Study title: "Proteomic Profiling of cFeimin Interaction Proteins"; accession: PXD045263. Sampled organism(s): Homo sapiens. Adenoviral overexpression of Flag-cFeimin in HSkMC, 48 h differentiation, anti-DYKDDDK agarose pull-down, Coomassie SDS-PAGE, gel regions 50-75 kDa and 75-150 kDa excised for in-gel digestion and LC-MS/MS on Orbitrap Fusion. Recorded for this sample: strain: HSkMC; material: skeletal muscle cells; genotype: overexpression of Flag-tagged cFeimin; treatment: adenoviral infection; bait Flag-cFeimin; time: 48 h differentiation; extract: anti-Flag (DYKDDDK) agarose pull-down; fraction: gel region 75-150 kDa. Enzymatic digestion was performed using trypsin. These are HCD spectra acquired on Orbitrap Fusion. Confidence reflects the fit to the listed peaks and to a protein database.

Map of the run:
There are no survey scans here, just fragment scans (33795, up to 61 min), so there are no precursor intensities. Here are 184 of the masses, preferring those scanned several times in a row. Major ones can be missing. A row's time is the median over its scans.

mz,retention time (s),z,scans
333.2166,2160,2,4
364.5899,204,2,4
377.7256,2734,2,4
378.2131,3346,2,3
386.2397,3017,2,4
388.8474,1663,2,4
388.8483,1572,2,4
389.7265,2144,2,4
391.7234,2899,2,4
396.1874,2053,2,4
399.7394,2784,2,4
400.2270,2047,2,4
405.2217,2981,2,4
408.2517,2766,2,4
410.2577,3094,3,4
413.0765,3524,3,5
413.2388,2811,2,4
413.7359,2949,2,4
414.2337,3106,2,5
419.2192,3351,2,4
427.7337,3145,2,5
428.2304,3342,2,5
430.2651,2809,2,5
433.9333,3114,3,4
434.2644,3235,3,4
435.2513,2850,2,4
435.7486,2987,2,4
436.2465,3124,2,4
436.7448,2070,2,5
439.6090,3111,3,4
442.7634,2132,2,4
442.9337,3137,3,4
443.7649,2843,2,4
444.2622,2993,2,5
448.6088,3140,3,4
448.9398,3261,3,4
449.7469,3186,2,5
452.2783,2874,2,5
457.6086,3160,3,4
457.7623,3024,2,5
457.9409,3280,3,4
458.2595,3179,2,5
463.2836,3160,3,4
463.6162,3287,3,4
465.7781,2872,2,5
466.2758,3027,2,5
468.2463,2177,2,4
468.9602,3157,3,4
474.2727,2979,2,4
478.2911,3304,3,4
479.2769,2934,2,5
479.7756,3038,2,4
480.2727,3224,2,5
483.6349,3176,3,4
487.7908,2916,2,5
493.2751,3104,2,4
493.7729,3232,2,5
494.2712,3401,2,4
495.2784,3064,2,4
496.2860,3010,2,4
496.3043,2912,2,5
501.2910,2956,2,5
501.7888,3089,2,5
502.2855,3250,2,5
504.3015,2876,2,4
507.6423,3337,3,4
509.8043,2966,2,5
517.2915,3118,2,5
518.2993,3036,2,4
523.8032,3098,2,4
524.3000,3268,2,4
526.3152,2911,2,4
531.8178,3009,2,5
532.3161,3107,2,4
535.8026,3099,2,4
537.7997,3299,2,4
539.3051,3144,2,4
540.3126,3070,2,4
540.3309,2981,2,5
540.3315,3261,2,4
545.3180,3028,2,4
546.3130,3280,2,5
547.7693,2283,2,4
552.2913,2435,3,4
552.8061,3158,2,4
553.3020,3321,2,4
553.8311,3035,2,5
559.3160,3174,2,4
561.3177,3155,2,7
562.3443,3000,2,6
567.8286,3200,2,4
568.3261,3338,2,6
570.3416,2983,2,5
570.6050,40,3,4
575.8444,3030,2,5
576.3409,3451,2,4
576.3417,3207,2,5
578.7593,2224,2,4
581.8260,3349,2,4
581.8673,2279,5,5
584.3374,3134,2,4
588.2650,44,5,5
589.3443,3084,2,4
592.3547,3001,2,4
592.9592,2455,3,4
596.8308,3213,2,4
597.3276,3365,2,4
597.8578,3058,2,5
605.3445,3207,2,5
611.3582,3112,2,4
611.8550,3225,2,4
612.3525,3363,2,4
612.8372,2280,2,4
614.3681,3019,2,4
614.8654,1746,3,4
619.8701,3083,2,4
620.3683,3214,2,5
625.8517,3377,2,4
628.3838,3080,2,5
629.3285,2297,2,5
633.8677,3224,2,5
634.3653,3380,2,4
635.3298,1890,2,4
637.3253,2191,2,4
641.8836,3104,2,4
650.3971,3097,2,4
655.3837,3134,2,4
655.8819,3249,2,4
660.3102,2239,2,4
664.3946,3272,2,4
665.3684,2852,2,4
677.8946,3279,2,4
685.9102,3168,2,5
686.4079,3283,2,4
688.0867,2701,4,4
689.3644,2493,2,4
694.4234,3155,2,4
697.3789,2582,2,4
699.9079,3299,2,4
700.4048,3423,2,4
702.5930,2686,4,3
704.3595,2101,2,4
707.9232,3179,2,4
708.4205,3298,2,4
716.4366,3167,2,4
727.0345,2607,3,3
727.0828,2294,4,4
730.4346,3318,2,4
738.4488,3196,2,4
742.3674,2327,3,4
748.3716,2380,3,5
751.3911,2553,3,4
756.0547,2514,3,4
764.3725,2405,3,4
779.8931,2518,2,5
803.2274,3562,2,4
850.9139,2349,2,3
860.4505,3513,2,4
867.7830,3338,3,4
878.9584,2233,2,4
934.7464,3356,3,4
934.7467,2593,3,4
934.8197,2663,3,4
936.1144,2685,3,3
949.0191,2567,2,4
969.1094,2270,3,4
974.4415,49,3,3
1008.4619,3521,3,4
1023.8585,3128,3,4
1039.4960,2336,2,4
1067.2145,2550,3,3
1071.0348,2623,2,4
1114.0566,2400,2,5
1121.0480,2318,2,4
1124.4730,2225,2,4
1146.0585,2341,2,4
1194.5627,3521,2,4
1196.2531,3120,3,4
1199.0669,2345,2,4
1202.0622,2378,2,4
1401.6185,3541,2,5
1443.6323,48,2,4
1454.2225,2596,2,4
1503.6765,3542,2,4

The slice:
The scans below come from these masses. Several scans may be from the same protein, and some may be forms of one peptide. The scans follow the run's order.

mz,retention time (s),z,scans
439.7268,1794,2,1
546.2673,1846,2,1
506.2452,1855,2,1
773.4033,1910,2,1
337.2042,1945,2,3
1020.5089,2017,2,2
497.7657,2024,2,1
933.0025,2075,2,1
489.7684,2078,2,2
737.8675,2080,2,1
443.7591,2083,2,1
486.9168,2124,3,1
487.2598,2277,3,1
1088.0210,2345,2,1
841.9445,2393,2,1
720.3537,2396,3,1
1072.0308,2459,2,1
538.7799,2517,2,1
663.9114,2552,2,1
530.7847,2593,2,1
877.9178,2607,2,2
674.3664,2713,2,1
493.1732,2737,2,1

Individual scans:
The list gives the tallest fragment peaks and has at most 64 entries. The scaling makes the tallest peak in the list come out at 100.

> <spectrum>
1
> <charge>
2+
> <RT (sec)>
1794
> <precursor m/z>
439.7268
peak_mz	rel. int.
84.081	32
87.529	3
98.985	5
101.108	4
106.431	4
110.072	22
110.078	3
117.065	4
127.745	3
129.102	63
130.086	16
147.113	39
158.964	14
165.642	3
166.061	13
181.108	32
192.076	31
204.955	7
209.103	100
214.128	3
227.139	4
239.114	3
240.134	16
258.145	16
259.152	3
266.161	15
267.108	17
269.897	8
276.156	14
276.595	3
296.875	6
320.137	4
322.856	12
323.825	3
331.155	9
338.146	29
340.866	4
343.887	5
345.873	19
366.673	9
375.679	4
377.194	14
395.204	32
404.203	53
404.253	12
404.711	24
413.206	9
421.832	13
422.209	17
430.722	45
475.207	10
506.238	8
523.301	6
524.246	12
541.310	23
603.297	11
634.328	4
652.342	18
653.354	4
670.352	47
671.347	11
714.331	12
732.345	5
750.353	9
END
Peptide candidates: {"AHEHKEK": "99%"}
Source protein: Nuclear pore complex protein Nup107 (NUP107, P57740)
Fragment ions:
- 84.08: K-17 immonium
- 101.11: K immonium
- 110.07: H immonium
- 129.10: y1-18
- 130.09: y1-17
- 147.11: y1
- 181.11: a2
- 209.10: b2
- 239.11: internal HE-28
- 258.15: y2-18
- 266.16: internal HK
- 267.11: internal HE
- 276.16: y2
- 320.14: b3-18
- 338.15: b3
- 366.67: b6(2+)
- 395.20: y6-18(2+)
- 404.20: y6(2+)
- 404.25: y3
- 430.72: parent-18(2+)
- 475.21: b4
- 523.30: y4-18
- 524.25: internal EHKE
- 541.31: y4
- 603.30: b5
- 652.34: y5-18
- 670.35: y5
- 714.33: b6-18
- 732.35: b6

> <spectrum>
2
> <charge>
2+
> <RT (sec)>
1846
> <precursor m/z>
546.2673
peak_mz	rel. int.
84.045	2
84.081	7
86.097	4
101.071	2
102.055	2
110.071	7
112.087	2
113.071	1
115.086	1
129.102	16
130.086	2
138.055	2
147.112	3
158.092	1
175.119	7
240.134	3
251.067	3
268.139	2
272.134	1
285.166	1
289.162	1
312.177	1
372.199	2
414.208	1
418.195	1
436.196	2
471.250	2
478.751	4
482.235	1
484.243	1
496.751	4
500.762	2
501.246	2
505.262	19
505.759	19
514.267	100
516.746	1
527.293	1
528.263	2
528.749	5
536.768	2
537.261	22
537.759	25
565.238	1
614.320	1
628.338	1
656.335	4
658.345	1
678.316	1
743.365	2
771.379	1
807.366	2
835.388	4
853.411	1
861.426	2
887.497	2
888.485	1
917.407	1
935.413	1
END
Peptide candidates: {"QREIEM(ox)NR": "99%"}
Source protein: Unconventional myosin-VI (MYO6, Q9UM54)
Fragment ions:
- 84.05: E-18 immonium
- 86.10: L/I immonium
- 101.07: a1
- 102.06: E immonium
- 112.09: R-17 immonium
- 158.09: y1-17
- 175.12: y1
- 268.14: b2-17
- 272.13: y2-17
- 285.17: b2
- 289.16: y2
- 372.20: y3-64
- 414.21: b3
- 436.20: y3
- 482.24: y7(2+)
- 514.27: parent-64(2+)
- 527.29: b4
- 537.26: parent-18(2+)
- 537.76: parent-17(2+)
- 565.24: y4
- 614.32: y5-64
- 628.34: a5
- 656.34: b5
- 678.32: y5
- 743.37: y6-64
- 807.37: y6
- 853.41: b7-64
- 917.41: b7

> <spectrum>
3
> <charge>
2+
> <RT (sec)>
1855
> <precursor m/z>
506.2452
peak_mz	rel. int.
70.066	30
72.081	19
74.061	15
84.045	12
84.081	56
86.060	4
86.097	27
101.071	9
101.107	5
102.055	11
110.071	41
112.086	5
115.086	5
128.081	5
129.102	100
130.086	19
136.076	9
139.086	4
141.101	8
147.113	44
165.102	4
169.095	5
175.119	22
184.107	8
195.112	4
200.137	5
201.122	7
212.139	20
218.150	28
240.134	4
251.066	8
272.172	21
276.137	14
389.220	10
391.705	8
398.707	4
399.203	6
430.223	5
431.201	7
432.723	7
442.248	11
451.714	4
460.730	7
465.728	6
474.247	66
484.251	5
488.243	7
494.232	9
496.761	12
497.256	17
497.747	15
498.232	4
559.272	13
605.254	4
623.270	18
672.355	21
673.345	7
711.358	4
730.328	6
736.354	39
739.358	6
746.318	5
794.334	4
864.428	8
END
Peptide candidates: {"M(ox)KLEM(ox)EAK": "99%"}
Source protein: Unconventional myosin-VI (MYO6, Q9UM54)
Fragment ions:
- 84.05: E-18 immonium
- 84.08: K-17 immonium
- 86.10: L/I immonium
- 101.11: K immonium
- 102.06: E immonium
- 129.10: y1-18
- 130.09: y1-17
- 147.11: y1
- 200.14: y2-18
- 201.12: y2-17
- 212.14: b2-64
- 218.15: y2
- 276.14: b2
- 389.22: b3
- 432.72: y7(2+)
- 474.25: parent-64(2+)
- 494.23: y4
- 559.27: y5-64
- 605.25: y5-18
- 623.27: y5
- 672.36: y6-64
- 736.35: y6
- 794.33: b6

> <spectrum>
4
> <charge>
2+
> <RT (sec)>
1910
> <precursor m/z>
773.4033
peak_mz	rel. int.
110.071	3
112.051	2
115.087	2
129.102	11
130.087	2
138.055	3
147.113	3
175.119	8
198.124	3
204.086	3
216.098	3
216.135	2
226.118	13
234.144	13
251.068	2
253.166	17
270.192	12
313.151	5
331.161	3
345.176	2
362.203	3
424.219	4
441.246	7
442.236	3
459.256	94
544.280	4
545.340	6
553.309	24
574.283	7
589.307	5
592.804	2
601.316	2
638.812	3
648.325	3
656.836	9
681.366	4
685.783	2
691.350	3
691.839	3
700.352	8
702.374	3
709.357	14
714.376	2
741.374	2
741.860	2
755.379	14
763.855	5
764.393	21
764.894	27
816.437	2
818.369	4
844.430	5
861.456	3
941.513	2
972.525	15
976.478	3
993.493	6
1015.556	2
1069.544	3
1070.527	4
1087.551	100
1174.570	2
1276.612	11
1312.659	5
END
Peptide candidates: {"IRPADQYKDPQSK": "99%"}
Source protein: Unconventional myosin-VI (MYO6, Q9UM54)
Fragment ions:
- 129.10: y1-18
- 130.09: y1-17
- 147.11: y1
- 198.12: internal PQ-28
- 216.10: internal QS
- 216.14: y2-18
- 226.12: internal PQ
- 234.14: y2
- 253.17: b2-17
- 270.19: b2
- 313.15: internal PQS
- 345.18: y3-17
- 362.20: y3
- 424.22: y7-18(2+)
- 441.25: y4-18
- 459.26: y4
- 544.28: b9(2+)
- 553.31: b5
- 574.28: y5
- 592.80: b10(2+)
- 638.81: y11(2+)
- 648.33: b11-17(2+)
- 656.84: b11(2+)
- 681.37: b6
- 691.35: b12-18(2+)
- 691.84: b12-17(2+)
- 700.35: b12(2+)
- 702.37: y6
- 764.39: parent-18(2+)
- 764.89: parent-17(2+)
- 816.44: a7
- 844.43: b7
- 972.53: b8
- 976.48: y8-17
- 993.49: y8
- 1069.54: b9-18
- 1070.53: b9-17
- 1087.55: b9
- 1276.61: y11
- 1312.66: b11

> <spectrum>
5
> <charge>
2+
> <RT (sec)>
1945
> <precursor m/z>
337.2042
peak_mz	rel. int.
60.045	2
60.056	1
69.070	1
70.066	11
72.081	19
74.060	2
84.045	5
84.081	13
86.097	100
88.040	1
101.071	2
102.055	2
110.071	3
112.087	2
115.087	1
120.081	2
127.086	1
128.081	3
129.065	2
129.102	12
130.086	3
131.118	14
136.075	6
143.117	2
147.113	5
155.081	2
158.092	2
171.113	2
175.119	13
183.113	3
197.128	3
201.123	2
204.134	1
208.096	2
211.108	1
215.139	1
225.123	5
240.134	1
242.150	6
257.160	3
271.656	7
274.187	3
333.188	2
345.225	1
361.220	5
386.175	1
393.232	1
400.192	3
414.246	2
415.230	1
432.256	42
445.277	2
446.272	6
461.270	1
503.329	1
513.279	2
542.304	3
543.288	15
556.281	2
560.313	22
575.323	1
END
Peptide candidates: {"LGASGLR": "65%"}
Source protein: Laminin subunit alpha-1 (LAMA1, P25391), if the peptide is right
Fragment ions:
- 60.05: S immonium
- 86.10: L/I immonium
- 101.07: internal GA-28
- 112.09: R-17 immonium
- 129.07: internal GA
- 143.12: a2
- 158.09: y1-17
- 171.11: b2
- 175.12: y1
- 242.15: b3
- 271.66: y6-18(2+)
- 345.23: y3
- 414.25: y4-18
- 415.23: y4-17
- 432.26: y4
- 542.30: y6-18
- 543.29: y6-17
- 560.31: y6

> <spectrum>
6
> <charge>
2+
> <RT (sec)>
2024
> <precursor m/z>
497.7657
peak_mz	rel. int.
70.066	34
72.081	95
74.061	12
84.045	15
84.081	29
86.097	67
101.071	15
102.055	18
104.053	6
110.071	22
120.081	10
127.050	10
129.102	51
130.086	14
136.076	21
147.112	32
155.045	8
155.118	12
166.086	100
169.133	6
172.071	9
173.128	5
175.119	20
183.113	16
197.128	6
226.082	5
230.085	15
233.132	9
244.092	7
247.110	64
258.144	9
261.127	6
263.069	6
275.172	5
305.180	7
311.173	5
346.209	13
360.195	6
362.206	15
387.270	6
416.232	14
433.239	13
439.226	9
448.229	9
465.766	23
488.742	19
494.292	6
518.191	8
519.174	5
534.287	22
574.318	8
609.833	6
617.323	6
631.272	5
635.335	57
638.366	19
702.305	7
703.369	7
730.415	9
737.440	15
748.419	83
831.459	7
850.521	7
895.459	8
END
Peptide candidates: {"VM(ox)LTTAGGTK": "99%"}
Source protein: Unconventional myosin-VI (MYO6, Q9UM54)
Fragment ions:
- 72.08: V immonium
- 74.06: T immonium
- 84.08: K-17 immonium
- 86.10: L/I immonium
- 104.05: M immonium
- 129.10: y1-18
- 130.09: y1-17
- 147.11: y1
- 183.11: b2-64
- 233.13: internal M(ox)L-28
- 247.11: b2
- 261.13: internal M(ox)L
- 305.18: y3
- 360.20: b3
- 362.21: y4
- 416.23: y9-64(2+)
- 433.24: y5
- 439.23: y9-18(2+)
- 448.23: y9(2+)
- 465.77: parent-64(2+)
- 534.29: y6
- 617.32: y7-18
- 635.34: y7
- 730.42: y8-18
- 748.42: y8
- 831.46: y9-64
- 895.46: y9

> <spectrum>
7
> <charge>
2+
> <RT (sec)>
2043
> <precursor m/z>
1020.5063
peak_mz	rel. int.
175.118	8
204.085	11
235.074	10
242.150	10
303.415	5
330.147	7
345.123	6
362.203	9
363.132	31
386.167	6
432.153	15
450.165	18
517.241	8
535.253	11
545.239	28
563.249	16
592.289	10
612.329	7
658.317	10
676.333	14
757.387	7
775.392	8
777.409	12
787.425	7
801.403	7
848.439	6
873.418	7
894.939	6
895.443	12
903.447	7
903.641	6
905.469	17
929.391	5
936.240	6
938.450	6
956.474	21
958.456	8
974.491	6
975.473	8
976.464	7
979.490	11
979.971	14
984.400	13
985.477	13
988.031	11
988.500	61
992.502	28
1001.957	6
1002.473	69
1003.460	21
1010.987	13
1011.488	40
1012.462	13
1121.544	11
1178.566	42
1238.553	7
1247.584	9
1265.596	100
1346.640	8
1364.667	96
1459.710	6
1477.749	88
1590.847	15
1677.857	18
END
Peptide candidates: {"M(ox)SQSIIVSGESGAGKTENTK": "99%"}
Source protein: Unconventional myosin-VI (MYO6, Q9UM54)
Fragment ions:
- 235.07: b2
- 345.12: b3-18
- 362.20: y3
- 363.13: b3
- 386.17: b4-64
- 432.15: b4-18
- 450.17: b4
- 535.25: a5
- 545.24: b5-18
- 563.25: b5
- 592.29: y5
- 658.32: b6-18
- 676.33: b6
- 757.39: b7-18
- 777.41: y7
- 848.44: y8
- 905.47: y9
- 938.45: b19-18(2+)
- 974.49: y10-18
- 975.47: y10-17
- 988.50: parent-64(2+)
- 992.50: y10
- 1011.49: parent-18(2+)
- 1121.54: y11
- 1178.57: y12
- 1247.58: y13-18
- 1265.60: y13
- 1364.67: y14
- 1477.75: y15
- 1677.86: y17

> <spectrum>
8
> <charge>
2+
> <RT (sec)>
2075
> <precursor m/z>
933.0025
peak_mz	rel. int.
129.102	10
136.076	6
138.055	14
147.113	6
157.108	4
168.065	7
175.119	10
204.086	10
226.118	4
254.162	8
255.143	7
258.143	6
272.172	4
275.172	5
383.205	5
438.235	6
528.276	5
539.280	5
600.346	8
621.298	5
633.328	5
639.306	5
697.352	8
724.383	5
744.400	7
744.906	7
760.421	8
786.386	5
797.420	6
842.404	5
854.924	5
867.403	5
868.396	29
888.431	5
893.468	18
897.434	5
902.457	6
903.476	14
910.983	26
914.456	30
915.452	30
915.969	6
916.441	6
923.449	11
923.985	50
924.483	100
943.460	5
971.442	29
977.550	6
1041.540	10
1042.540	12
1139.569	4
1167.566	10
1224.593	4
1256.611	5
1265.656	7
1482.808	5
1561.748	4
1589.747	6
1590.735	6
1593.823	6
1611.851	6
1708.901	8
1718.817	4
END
Peptide candidates: {"RPELLTHSTTEVTQPR": "90%"}
Source protein: General transcription factor II-I (GTF2I, P78347)
Fragment ions:
- 157.11: y1-18
- 175.12: y1
- 226.12: internal QP
- 254.16: b2
- 255.14: y2-17
- 272.17: y2
- 383.21: b3
- 600.35: y5
- 633.33: b11(2+)
- 724.38: b13-18(2+)
- 797.42: b14(2+)
- 914.46: y8-17
- 915.45: y8-17 iso1
- 923.99: parent-18(2+)
- 924.48: parent-17(2+)
- 1256.61: y11
- 1265.66: b11
- 1482.81: y13
- 1593.82: b14
- 1611.85: y14
- 1708.90: y15

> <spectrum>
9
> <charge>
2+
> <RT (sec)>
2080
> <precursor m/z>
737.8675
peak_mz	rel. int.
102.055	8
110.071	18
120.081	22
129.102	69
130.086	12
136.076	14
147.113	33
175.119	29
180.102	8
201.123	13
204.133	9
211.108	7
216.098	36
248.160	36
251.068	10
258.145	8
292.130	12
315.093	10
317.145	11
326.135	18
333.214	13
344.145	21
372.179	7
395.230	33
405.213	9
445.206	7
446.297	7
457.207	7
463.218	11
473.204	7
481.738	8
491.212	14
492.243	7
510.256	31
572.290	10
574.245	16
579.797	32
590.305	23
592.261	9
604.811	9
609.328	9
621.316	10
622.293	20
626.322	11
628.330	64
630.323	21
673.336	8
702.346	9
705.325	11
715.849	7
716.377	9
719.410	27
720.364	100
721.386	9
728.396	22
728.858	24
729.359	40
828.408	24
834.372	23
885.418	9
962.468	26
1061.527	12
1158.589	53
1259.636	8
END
Peptide candidates: {"TNTPVKEDW(ox)NVR": "70%"}
Source protein: General transcription factor II-I (GTF2I, P78347), if the peptide is right
Fragment ions:
- 102.06: E immonium
- 175.12: y1
- 216.10: b2
- 317.15: b3
- 481.74: y7(2+)
- 572.29: y4-18
- 579.80: y9(2+)
- 590.31: y4
- 621.32: y10-18(2+)
- 630.32: y10(2+)
- 705.33: y5
- 728.86: parent-18(2+)
- 729.36: parent-17(2+)
- 834.37: y6
- 962.47: y7
- 1061.53: y8
- 1158.59: y9
- 1259.64: y10

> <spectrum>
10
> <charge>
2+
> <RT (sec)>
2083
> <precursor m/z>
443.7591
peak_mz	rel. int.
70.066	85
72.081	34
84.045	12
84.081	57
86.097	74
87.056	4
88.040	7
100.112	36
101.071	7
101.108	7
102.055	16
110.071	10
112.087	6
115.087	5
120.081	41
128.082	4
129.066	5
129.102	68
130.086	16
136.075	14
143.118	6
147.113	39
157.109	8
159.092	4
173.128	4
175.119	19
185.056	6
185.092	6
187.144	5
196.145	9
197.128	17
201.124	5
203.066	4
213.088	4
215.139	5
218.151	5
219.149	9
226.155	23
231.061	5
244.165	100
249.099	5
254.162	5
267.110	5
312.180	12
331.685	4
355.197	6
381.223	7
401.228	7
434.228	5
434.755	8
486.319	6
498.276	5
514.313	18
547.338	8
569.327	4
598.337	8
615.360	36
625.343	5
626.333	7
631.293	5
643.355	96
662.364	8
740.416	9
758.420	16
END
Peptide candidates: {"RPFLEPK": "98%"}
Source protein: General transcription factor II-I (GTF2I, P78347)
Fragment ions:
- 70.07: P immonium
- 84.05: E-18 immonium
- 84.08: K-17 immonium
- 86.10: L/I immonium
- 101.11: K immonium
- 102.06: E immonium
- 112.09: R-17 immonium
- 120.08: F immonium
- 129.10: y1-18
- 130.09: y1-17
- 147.11: y1
- 226.16: y2-18
- 244.17: y2
- 254.16: b2
- 355.20: y3-18
- 401.23: b3
- 434.76: parent-18(2+)
- 486.32: a4
- 514.31: b4
- 615.36: a5
- 625.34: b5-18
- 626.33: b5-17
- 643.36: b5

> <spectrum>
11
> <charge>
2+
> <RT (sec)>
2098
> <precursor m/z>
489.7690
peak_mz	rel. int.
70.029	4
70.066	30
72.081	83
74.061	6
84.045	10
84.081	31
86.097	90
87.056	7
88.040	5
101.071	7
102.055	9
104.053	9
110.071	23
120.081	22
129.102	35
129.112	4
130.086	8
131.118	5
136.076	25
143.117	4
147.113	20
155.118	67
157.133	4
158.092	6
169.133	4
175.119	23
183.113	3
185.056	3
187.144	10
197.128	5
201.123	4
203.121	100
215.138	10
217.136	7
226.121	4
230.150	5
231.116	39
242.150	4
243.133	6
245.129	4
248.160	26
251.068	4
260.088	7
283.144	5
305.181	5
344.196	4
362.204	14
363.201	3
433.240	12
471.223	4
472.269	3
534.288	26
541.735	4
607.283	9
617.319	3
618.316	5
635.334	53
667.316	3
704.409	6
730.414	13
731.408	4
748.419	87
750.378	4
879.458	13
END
Against scan 6, the neutral mass is about 15.99 Da lighter. Shared peaks include scan 6's y1, y3, y4, y5, y6, y7 and y8. Shifted by that mass: scan 6's b2 to 231.12, b3 to 344.20, y9 to 879.46.
Peptide candidates: {"VMLTTAGGTK": "99%"}
Source protein: Unconventional myosin-VI (MYO6, Q9UM54)
Fragment ions:
- 72.08: V immonium
- 74.06: T immonium
- 84.08: K-17 immonium
- 86.10: L/I immonium
- 104.05: M immonium
- 129.10: y1-18
- 130.09: y1-17
- 147.11: y1
- 187.14: internal LT-28
- 197.13: internal LT-18
- 203.12: a2
- 215.14: internal LT
- 230.15: y2-18
- 231.12: b2
- 248.16: y2
- 305.18: y3
- 344.20: b3
- 362.20: y4
- 433.24: y5
- 534.29: y6
- 617.32: y7-18
- 635.33: y7
- 730.41: y8-18
- 748.42: y8
- 879.46: y9

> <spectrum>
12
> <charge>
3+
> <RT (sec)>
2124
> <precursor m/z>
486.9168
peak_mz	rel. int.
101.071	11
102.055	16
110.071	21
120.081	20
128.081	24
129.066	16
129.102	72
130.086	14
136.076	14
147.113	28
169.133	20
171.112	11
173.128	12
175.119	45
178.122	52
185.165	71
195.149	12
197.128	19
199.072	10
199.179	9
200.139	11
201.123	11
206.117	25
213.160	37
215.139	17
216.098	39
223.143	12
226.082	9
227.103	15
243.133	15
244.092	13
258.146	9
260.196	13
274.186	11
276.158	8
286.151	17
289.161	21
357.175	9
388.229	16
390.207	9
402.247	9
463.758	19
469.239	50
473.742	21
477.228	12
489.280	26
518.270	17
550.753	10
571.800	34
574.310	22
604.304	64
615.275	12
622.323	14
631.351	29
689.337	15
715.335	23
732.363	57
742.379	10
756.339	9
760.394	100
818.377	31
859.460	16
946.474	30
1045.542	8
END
Peptide candidates: {"TNTPVKEDWNVR": "99%"}
Source protein: General transcription factor II-I (GTF2I, P78347)
Fragment ions:
- 102.06: E immonium
- 175.12: y1
- 199.07: b2-17
- 216.10: b2
- 274.19: y2
- 388.23: y3
- 473.74: y7(2+)
- 571.80: y9(2+)
- 574.31: y4
- 622.32: y10(2+)
- 689.34: y5
- 818.38: y6
- 946.47: y7
- 1045.54: y8

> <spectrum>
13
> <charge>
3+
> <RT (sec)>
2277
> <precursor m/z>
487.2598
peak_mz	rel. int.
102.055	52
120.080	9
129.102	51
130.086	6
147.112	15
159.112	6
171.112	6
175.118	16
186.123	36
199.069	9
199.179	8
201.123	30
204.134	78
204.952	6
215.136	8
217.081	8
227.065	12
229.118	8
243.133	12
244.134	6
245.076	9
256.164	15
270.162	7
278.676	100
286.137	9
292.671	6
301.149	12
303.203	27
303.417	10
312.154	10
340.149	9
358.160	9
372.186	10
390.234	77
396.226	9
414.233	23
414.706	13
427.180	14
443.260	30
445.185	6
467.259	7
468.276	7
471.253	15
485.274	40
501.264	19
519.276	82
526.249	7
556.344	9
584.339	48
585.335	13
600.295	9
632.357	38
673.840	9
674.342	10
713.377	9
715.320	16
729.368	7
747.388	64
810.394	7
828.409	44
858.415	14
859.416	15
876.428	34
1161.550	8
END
Peptide candidates: {"LGKDAVEDLESVGK": "99%"}
Source protein: Dermcidin (DCD, P81605), a common contaminant
Fragment ions:
- 102.06: E immonium
- 129.10: y1-18
- 130.09: y1-17
- 147.11: y1
- 171.11: b2
- 186.12: y2-18
- 199.07: internal ES-18
- 201.12: internal VE-28
- 204.13: y2
- 215.14: internal LE-28
- 217.08: internal ES
- 227.07: internal ED-18
- 229.12: internal VE
- 243.13: internal LE
- 245.08: internal ED
- 286.14: internal DAV
- 292.67: b6(2+)
- 301.15: internal GKD
- 303.20: y3
- 340.15: internal EDL-18
- 358.16: internal EDL
- 372.19: internal GKDA
- 390.23: y4
- 396.23: b4-18
- 414.23: b4
- 414.71: b8(2+)
- 467.26: b5-18
- 471.25: b9(2+)
- 485.27: b5
- 501.26: y5-18
- 519.28: y5
- 556.34: a6
- 584.34: b6
- 632.36: y6
- 673.84: y13(2+)
- 674.34: y13(2+) iso1
- 713.38: b7
- 729.37: y7-18
- 747.39: y7
- 810.39: b8-18
- 828.41: b8
- 858.42: y8-18
- 859.42: y8-17
- 876.43: y8
- 1161.55: y11

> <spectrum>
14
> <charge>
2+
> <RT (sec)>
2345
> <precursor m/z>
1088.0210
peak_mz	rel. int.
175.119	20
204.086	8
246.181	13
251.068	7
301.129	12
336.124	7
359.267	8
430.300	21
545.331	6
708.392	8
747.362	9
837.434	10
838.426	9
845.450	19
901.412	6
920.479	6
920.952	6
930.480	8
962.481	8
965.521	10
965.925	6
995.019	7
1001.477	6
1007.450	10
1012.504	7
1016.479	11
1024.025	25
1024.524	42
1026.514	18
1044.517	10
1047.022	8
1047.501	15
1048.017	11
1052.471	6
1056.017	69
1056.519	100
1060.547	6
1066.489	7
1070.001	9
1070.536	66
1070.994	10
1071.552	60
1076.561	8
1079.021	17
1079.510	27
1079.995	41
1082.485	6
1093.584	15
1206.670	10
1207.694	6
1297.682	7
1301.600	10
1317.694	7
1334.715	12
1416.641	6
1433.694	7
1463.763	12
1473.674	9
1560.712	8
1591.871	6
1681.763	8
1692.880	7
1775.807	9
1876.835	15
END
Peptide candidates: {"STM(ox)M(ox)TQEQIQKEYDALVK": "99%"}
Source protein: Unconventional myosin-VI (MYO6, Q9UM54)
Fragment ions:
- 246.18: y2
- 336.12: b3
- 359.27: y3
- 430.30: y4
- 545.33: y5
- 708.39: y6
- 837.43: y7
- 838.43: y14-17(2+)
- 920.48: y15(2+)
- 965.52: y8
- 1012.50: y17-64(2+)
- 1044.52: y17(2+)
- 1056.02: parent-64(2+)
- 1056.52: parent-64(2+) iso1
- 1076.56: y9-17
- 1079.02: parent-18(2+)
- 1079.51: parent-17(2+)
- 1093.58: y9
- 1206.67: y10
- 1317.69: y11-17
- 1334.72: y11
- 1463.76: y12
- 1692.88: y14

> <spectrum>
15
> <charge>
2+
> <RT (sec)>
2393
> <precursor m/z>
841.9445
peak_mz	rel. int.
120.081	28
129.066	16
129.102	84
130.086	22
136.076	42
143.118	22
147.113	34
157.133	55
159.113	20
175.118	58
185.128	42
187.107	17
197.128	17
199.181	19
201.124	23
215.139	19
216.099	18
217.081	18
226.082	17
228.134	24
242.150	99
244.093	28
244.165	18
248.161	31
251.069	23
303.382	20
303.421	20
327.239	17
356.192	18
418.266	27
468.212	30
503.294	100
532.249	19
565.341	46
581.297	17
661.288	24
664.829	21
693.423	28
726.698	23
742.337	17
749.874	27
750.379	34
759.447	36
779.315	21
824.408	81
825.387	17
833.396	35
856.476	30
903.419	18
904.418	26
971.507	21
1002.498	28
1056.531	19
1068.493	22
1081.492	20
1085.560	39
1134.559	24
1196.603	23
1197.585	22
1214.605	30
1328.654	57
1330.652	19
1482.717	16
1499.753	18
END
Peptide candidates: {"ALGLNENDYKFGLTK": "99%"}
Source protein: Unconventional myosin-VI (MYO6, Q9UM54)
Fragment ions:
- 120.08: F immonium
- 129.10: y1-18
- 130.09: y1-17
- 136.08: Y immonium
- 147.11: y1
- 157.13: a2
- 185.13: b2
- 242.15: b3
- 248.16: y2
- 418.27: y4
- 565.34: y5
- 581.30: b6-17
- 664.83: y11(2+)
- 693.42: y6
- 749.87: y13(2+)
- 750.38: y13(2+) iso1
- 971.51: y8
- 1085.56: y9
- 1196.60: y10-18
- 1197.59: y10-17
- 1214.61: y10
- 1328.65: y11

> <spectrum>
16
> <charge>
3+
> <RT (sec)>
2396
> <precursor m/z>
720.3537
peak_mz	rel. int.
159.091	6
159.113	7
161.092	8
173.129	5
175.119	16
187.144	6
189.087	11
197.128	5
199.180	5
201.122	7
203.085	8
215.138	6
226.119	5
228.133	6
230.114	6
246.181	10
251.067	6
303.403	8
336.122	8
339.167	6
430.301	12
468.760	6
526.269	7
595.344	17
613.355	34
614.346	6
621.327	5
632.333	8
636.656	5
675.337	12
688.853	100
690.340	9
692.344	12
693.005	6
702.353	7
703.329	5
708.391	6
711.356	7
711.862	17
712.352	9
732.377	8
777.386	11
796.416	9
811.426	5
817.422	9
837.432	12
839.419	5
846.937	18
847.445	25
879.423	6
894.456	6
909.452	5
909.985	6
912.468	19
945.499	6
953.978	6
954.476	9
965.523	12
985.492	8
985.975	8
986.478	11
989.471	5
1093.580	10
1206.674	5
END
Relative to scan 14, the neutral mass is about 15.99 Da lighter. The peaks in common include scan 14's b3, y2, y4, y6, y7, y8, y9 and y10. Shifted by that mass, divided by the ion's charge: that scan's y15(2+) to 912.47.
Peptide candidates: {"STM(ox)MTQEQIQKEYDALVK": "95%"}
Source protein: Unconventional myosin-VI (MYO6, Q9UM54)
Fragment ions:
- 161.09: a2
- 189.09: b2
- 246.18: y2
- 336.12: b3
- 430.30: y4
- 708.39: y6
- 732.38: y12(2+)
- 796.42: y13(2+)
- 837.43: y7
- 846.94: y14(2+)
- 847.45: y14(2+) iso1
- 912.47: y15(2+)
- 953.98: y16-64(2+)
- 954.48: y16-64(2+) iso1
- 965.52: y8
- 985.98: y16(2+)
- 986.48: y16(2+) iso1
- 1093.58: y9
- 1206.67: y10

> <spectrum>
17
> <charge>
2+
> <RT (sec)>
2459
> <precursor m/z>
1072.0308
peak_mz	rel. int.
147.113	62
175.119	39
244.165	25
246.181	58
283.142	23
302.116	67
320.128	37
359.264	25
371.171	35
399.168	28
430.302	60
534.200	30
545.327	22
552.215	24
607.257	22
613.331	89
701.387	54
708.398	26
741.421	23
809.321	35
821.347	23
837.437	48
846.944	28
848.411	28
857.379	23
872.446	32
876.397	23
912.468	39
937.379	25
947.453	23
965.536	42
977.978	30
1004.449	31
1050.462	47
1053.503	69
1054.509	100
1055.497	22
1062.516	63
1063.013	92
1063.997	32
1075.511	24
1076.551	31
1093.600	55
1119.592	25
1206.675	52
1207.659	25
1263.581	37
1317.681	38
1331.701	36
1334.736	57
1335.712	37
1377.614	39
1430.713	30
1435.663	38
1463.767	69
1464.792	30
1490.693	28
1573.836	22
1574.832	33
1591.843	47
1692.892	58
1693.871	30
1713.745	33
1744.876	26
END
Against scan 16, this peptide measures about 15.99 Da lighter. Shared peaks include scan 16's y4, y6, y7, y8, y9, y10, y14(2+) and y15(2+). Shifted by that mass, divided by the ion's charge: scan 16's b3 to 320.13, y16(2+) to 977.98.
Peptide candidates: {"STMMTQEQIQKEYDALVK": "99%"}
Source protein: Unconventional myosin-VI (MYO6, Q9UM54)
Fragment ions:
- 147.11: y1
- 246.18: y2
- 302.12: b3-18
- 320.13: b3
- 359.26: y3
- 430.30: y4
- 534.20: b5-18
- 545.33: y5
- 552.22: b5
- 708.40: y6
- 809.32: b7
- 837.44: y7
- 846.94: y14(2+)
- 857.38: b14(2+)
- 912.47: y15(2+)
- 937.38: b8
- 965.54: y8
- 977.98: y16(2+)
- 1050.46: b9
- 1063.01: parent-18(2+)
- 1076.55: y9-17
- 1093.60: y9
- 1206.68: y10
- 1334.74: y11
- 1435.66: b12
- 1463.77: y12
- 1573.84: y13-18
- 1574.83: y13-17
- 1591.84: y13
- 1692.89: y14
- 1713.75: b14

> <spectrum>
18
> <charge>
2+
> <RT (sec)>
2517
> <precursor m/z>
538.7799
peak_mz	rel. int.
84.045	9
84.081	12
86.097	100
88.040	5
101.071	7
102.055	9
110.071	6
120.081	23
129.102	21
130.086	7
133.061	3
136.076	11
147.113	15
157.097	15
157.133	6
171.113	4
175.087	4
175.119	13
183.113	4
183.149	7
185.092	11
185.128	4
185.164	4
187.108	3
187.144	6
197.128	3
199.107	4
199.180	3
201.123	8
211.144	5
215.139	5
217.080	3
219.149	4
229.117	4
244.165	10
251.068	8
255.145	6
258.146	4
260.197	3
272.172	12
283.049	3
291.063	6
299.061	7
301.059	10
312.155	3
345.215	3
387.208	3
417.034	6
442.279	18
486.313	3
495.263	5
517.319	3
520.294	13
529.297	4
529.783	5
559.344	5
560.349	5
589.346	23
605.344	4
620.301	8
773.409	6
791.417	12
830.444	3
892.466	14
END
Peptide candidates: {"SPTW(ox)FGIPR": "75%"}
Source protein: General transcription factor II-I (GTF2I, P78347), if the peptide is right
Fragment ions:
- 86.10: L/I immonium
- 120.08: F immonium
- 157.10: a2
- 171.11: internal GI
- 175.12: y1
- 183.15: internal IP-28
- 185.09: b2
- 199.11: internal PT
- 211.14: internal IP
- 255.15: y2-17
- 258.15: a3
- 272.17: y2
- 442.28: y4
- 495.26: y8(2+)
- 589.35: y5
- 791.42: y6
- 892.47: y7

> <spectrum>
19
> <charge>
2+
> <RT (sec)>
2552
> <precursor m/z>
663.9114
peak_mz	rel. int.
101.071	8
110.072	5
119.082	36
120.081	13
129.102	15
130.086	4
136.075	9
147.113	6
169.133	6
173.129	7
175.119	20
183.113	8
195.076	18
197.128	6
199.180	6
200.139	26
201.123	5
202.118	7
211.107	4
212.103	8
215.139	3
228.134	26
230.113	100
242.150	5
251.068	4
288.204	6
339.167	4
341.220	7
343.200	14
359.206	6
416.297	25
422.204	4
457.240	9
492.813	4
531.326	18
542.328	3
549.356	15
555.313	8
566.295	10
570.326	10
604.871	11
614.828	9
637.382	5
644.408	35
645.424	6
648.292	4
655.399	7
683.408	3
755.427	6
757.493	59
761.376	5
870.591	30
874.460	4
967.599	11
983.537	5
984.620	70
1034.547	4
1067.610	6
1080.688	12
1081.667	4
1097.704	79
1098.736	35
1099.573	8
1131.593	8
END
Peptide candidates: {"TQLNLLLDKLR": "99%"}
Source protein: Unconventional myosin-VI (MYO6, Q9UM54)
Fragment ions:
- 101.07: Q immonium
- 175.12: y1
- 200.14: internal LN-28
- 202.12: a2
- 212.10: b2-18
- 228.13: internal LN
- 230.11: b2
- 242.15: internal QL
- 288.20: y2
- 341.22: internal LNL
- 343.20: b3
- 416.30: y3
- 457.24: b4
- 492.81: y8(2+)
- 531.33: y4
- 542.33: a5
- 549.36: y9(2+)
- 570.33: b5
- 604.87: y10-17(2+)
- 644.41: y5
- 655.40: parent-17(2+)
- 683.41: b6
- 757.49: y6
- 967.60: y8-17
- 984.62: y8
- 1097.70: y9

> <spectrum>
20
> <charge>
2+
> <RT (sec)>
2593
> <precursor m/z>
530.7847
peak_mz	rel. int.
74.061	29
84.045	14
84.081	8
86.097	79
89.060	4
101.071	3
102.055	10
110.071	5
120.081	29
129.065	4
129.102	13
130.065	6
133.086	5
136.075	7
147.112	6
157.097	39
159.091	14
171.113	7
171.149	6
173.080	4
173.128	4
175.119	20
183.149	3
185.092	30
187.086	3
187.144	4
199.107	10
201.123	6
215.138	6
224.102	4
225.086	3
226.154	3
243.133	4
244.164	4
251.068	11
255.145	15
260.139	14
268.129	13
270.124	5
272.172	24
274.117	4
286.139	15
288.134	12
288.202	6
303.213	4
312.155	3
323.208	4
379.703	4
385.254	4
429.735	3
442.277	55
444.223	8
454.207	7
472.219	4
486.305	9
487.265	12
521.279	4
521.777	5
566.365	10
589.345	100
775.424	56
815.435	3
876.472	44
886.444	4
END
Peptide candidates: {"SPTWFGIPR": "99%"}
Source protein: General transcription factor II-I (GTF2I, P78347)
Fragment ions:
- 74.06: T immonium
- 86.10: L/I immonium
- 120.08: F immonium
- 157.10: a2
- 159.09: W immonium
- 171.11: internal GI
- 175.12: y1
- 185.09: b2
- 199.11: internal PT
- 255.15: y2-17
- 260.14: internal TW-28
- 268.13: b3-18
- 270.12: internal TW-18
- 272.17: y2
- 286.14: b3
- 288.13: internal TW
- 379.70: y6-17(2+)
- 385.25: y3
- 429.74: y7-18(2+)
- 442.28: y4
- 444.22: a4
- 454.21: b4-18
- 472.22: b4
- 487.27: y8(2+)
- 521.78: parent-18(2+)
- 589.35: y5
- 775.42: y6
- 876.47: y7
- 886.44: b8

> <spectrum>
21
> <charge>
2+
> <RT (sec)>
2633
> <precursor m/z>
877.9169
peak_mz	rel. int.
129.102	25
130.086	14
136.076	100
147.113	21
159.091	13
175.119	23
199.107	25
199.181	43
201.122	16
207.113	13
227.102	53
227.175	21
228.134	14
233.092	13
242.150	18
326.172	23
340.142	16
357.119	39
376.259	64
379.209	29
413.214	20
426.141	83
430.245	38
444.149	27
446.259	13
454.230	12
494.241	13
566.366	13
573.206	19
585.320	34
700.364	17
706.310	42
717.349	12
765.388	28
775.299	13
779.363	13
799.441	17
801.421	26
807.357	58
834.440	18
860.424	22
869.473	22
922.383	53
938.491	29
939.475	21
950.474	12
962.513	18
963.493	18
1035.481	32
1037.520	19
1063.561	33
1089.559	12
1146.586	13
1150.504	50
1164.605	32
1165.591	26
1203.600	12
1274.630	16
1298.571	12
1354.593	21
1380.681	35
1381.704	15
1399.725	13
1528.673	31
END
Peptide candidates: {"LLSSGFDIDTPDDFGR": "99%"}
Source protein: Serine/threonine-protein phosphatase 6 regulatory ankyrin repeat subunit A (ANKRD28, O15084)
Fragment ions:
- 175.12: y1
- 199.18: a2
- 227.18: b2
- 379.21: y3
- 494.24: y4
- 706.31: y6
- 807.36: y7
- 922.38: y8
- 1035.48: y9
- 1146.59: b11
- 1150.50: y10
- 1354.59: y12
- 1528.67: y14

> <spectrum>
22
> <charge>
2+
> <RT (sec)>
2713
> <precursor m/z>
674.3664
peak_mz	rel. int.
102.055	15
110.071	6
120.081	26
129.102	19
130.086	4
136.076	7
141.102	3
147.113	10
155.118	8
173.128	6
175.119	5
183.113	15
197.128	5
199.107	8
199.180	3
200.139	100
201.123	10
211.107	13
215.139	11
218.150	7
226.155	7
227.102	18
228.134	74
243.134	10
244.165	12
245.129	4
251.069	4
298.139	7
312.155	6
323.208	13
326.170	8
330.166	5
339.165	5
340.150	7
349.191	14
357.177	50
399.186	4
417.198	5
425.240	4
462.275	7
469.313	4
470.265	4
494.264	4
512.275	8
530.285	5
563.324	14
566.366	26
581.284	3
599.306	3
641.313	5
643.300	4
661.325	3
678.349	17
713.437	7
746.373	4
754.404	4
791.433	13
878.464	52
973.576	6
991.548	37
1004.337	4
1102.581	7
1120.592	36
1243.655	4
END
Peptide candidates: {"NLEISIDTLMAK": "99%"}
Source protein: Unconventional myosin-VI (MYO6, Q9UM54)
Fragment ions:
- 102.06: E immonium
- 129.10: y1-18
- 130.09: y1-17
- 147.11: y1
- 197.13: internal TL-18
- 200.14: a2
- 201.12: y2-17
- 211.11: b2-17
- 215.14: internal TL
- 218.15: y2
- 228.13: b2
- 243.13: internal LE
- 312.16: internal EIS-18
- 330.17: internal EIS
- 339.17: b3-18
- 340.15: b3-17
- 349.19: y3
- 357.18: b3
- 417.20: internal SIDT
- 462.28: y4
- 470.27: b4
- 563.32: y5
- 661.33: y6-17
- 678.35: y6
- 791.43: y7
- 878.46: y8
- 991.55: y9
- 1102.58: y10-18
- 1120.59: y10

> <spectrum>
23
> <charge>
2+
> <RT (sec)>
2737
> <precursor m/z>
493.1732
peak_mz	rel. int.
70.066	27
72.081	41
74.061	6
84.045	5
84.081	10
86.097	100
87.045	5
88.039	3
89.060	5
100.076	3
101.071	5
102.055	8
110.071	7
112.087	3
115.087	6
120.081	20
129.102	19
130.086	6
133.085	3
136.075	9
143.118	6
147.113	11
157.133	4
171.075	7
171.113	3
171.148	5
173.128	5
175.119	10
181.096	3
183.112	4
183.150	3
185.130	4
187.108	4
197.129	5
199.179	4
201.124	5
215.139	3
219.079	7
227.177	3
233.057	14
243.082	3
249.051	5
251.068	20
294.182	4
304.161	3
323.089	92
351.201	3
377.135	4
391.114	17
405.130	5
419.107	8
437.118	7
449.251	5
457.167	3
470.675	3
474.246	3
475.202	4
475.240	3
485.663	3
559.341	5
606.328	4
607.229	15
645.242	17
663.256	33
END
Peptide candidates: unassigned

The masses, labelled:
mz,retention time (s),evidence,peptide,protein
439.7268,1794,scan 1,AHEHKEK,NUP107
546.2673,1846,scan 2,QREIEM(ox)NR,MYO6
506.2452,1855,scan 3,M(ox)KLEM(ox)EAK,MYO6
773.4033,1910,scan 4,IRPADQYKDPQSK,MYO6
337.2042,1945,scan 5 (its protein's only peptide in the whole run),LGASGLR (uncertain),"LAMA1, if the peptide is right (rests on one peptide)"
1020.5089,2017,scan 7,M(ox)SQSIIVSGESGAGKTENTK,MYO6
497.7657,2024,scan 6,VM(ox)LTTAGGTK,MYO6
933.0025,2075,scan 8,RPELLTHSTTEVTQPR,GTF2I
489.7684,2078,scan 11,VMLTTAGGTK,MYO6
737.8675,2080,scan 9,TNTPVKEDW(ox)NVR (uncertain),"GTF2I, if the peptide is right"
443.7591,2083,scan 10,RPFLEPK,GTF2I
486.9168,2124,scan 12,TNTPVKEDWNVR,GTF2I
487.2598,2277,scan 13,LGKDAVEDLESVGK,"DCD, a contaminant"
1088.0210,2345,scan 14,STM(ox)M(ox)TQEQIQKEYDALVK,MYO6
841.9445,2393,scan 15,ALGLNENDYKFGLTK,MYO6
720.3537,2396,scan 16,STM(ox)MTQEQIQKEYDALVK,MYO6
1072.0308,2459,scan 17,STMMTQEQIQKEYDALVK,MYO6
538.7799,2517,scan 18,SPTW(ox)FGIPR (uncertain),"GTF2I, if the peptide is right"
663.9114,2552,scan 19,TQLNLLLDKLR,MYO6
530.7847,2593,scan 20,SPTWFGIPR,GTF2I
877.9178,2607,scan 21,LLSSGFDIDTPDDFGR,ANKRD28
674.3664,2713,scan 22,NLEISIDTLMAK,MYO6
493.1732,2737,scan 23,unknown,-

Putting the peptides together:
- Scans 2, 3, 4, 6, 7, 11, 14, 15, 16, 17, 19 and 22: 9 peptides of Unconventional myosin-VI (MYO6, Q9UM54). These scans cover residues 143-162, 394-403, 649-659, 741-755, 873-884, 887-904, 956-963, 1168-1175 and 1185-1197 of its 1294 residues.
- Scans 8, 10, 12 and 20: 4 peptides of General transcription factor II-I (GTF2I, P78347). These scans cover residues 186-192, 540-567 and 620-628 of its 998 residues. Scans 9 and 18 may belong here too.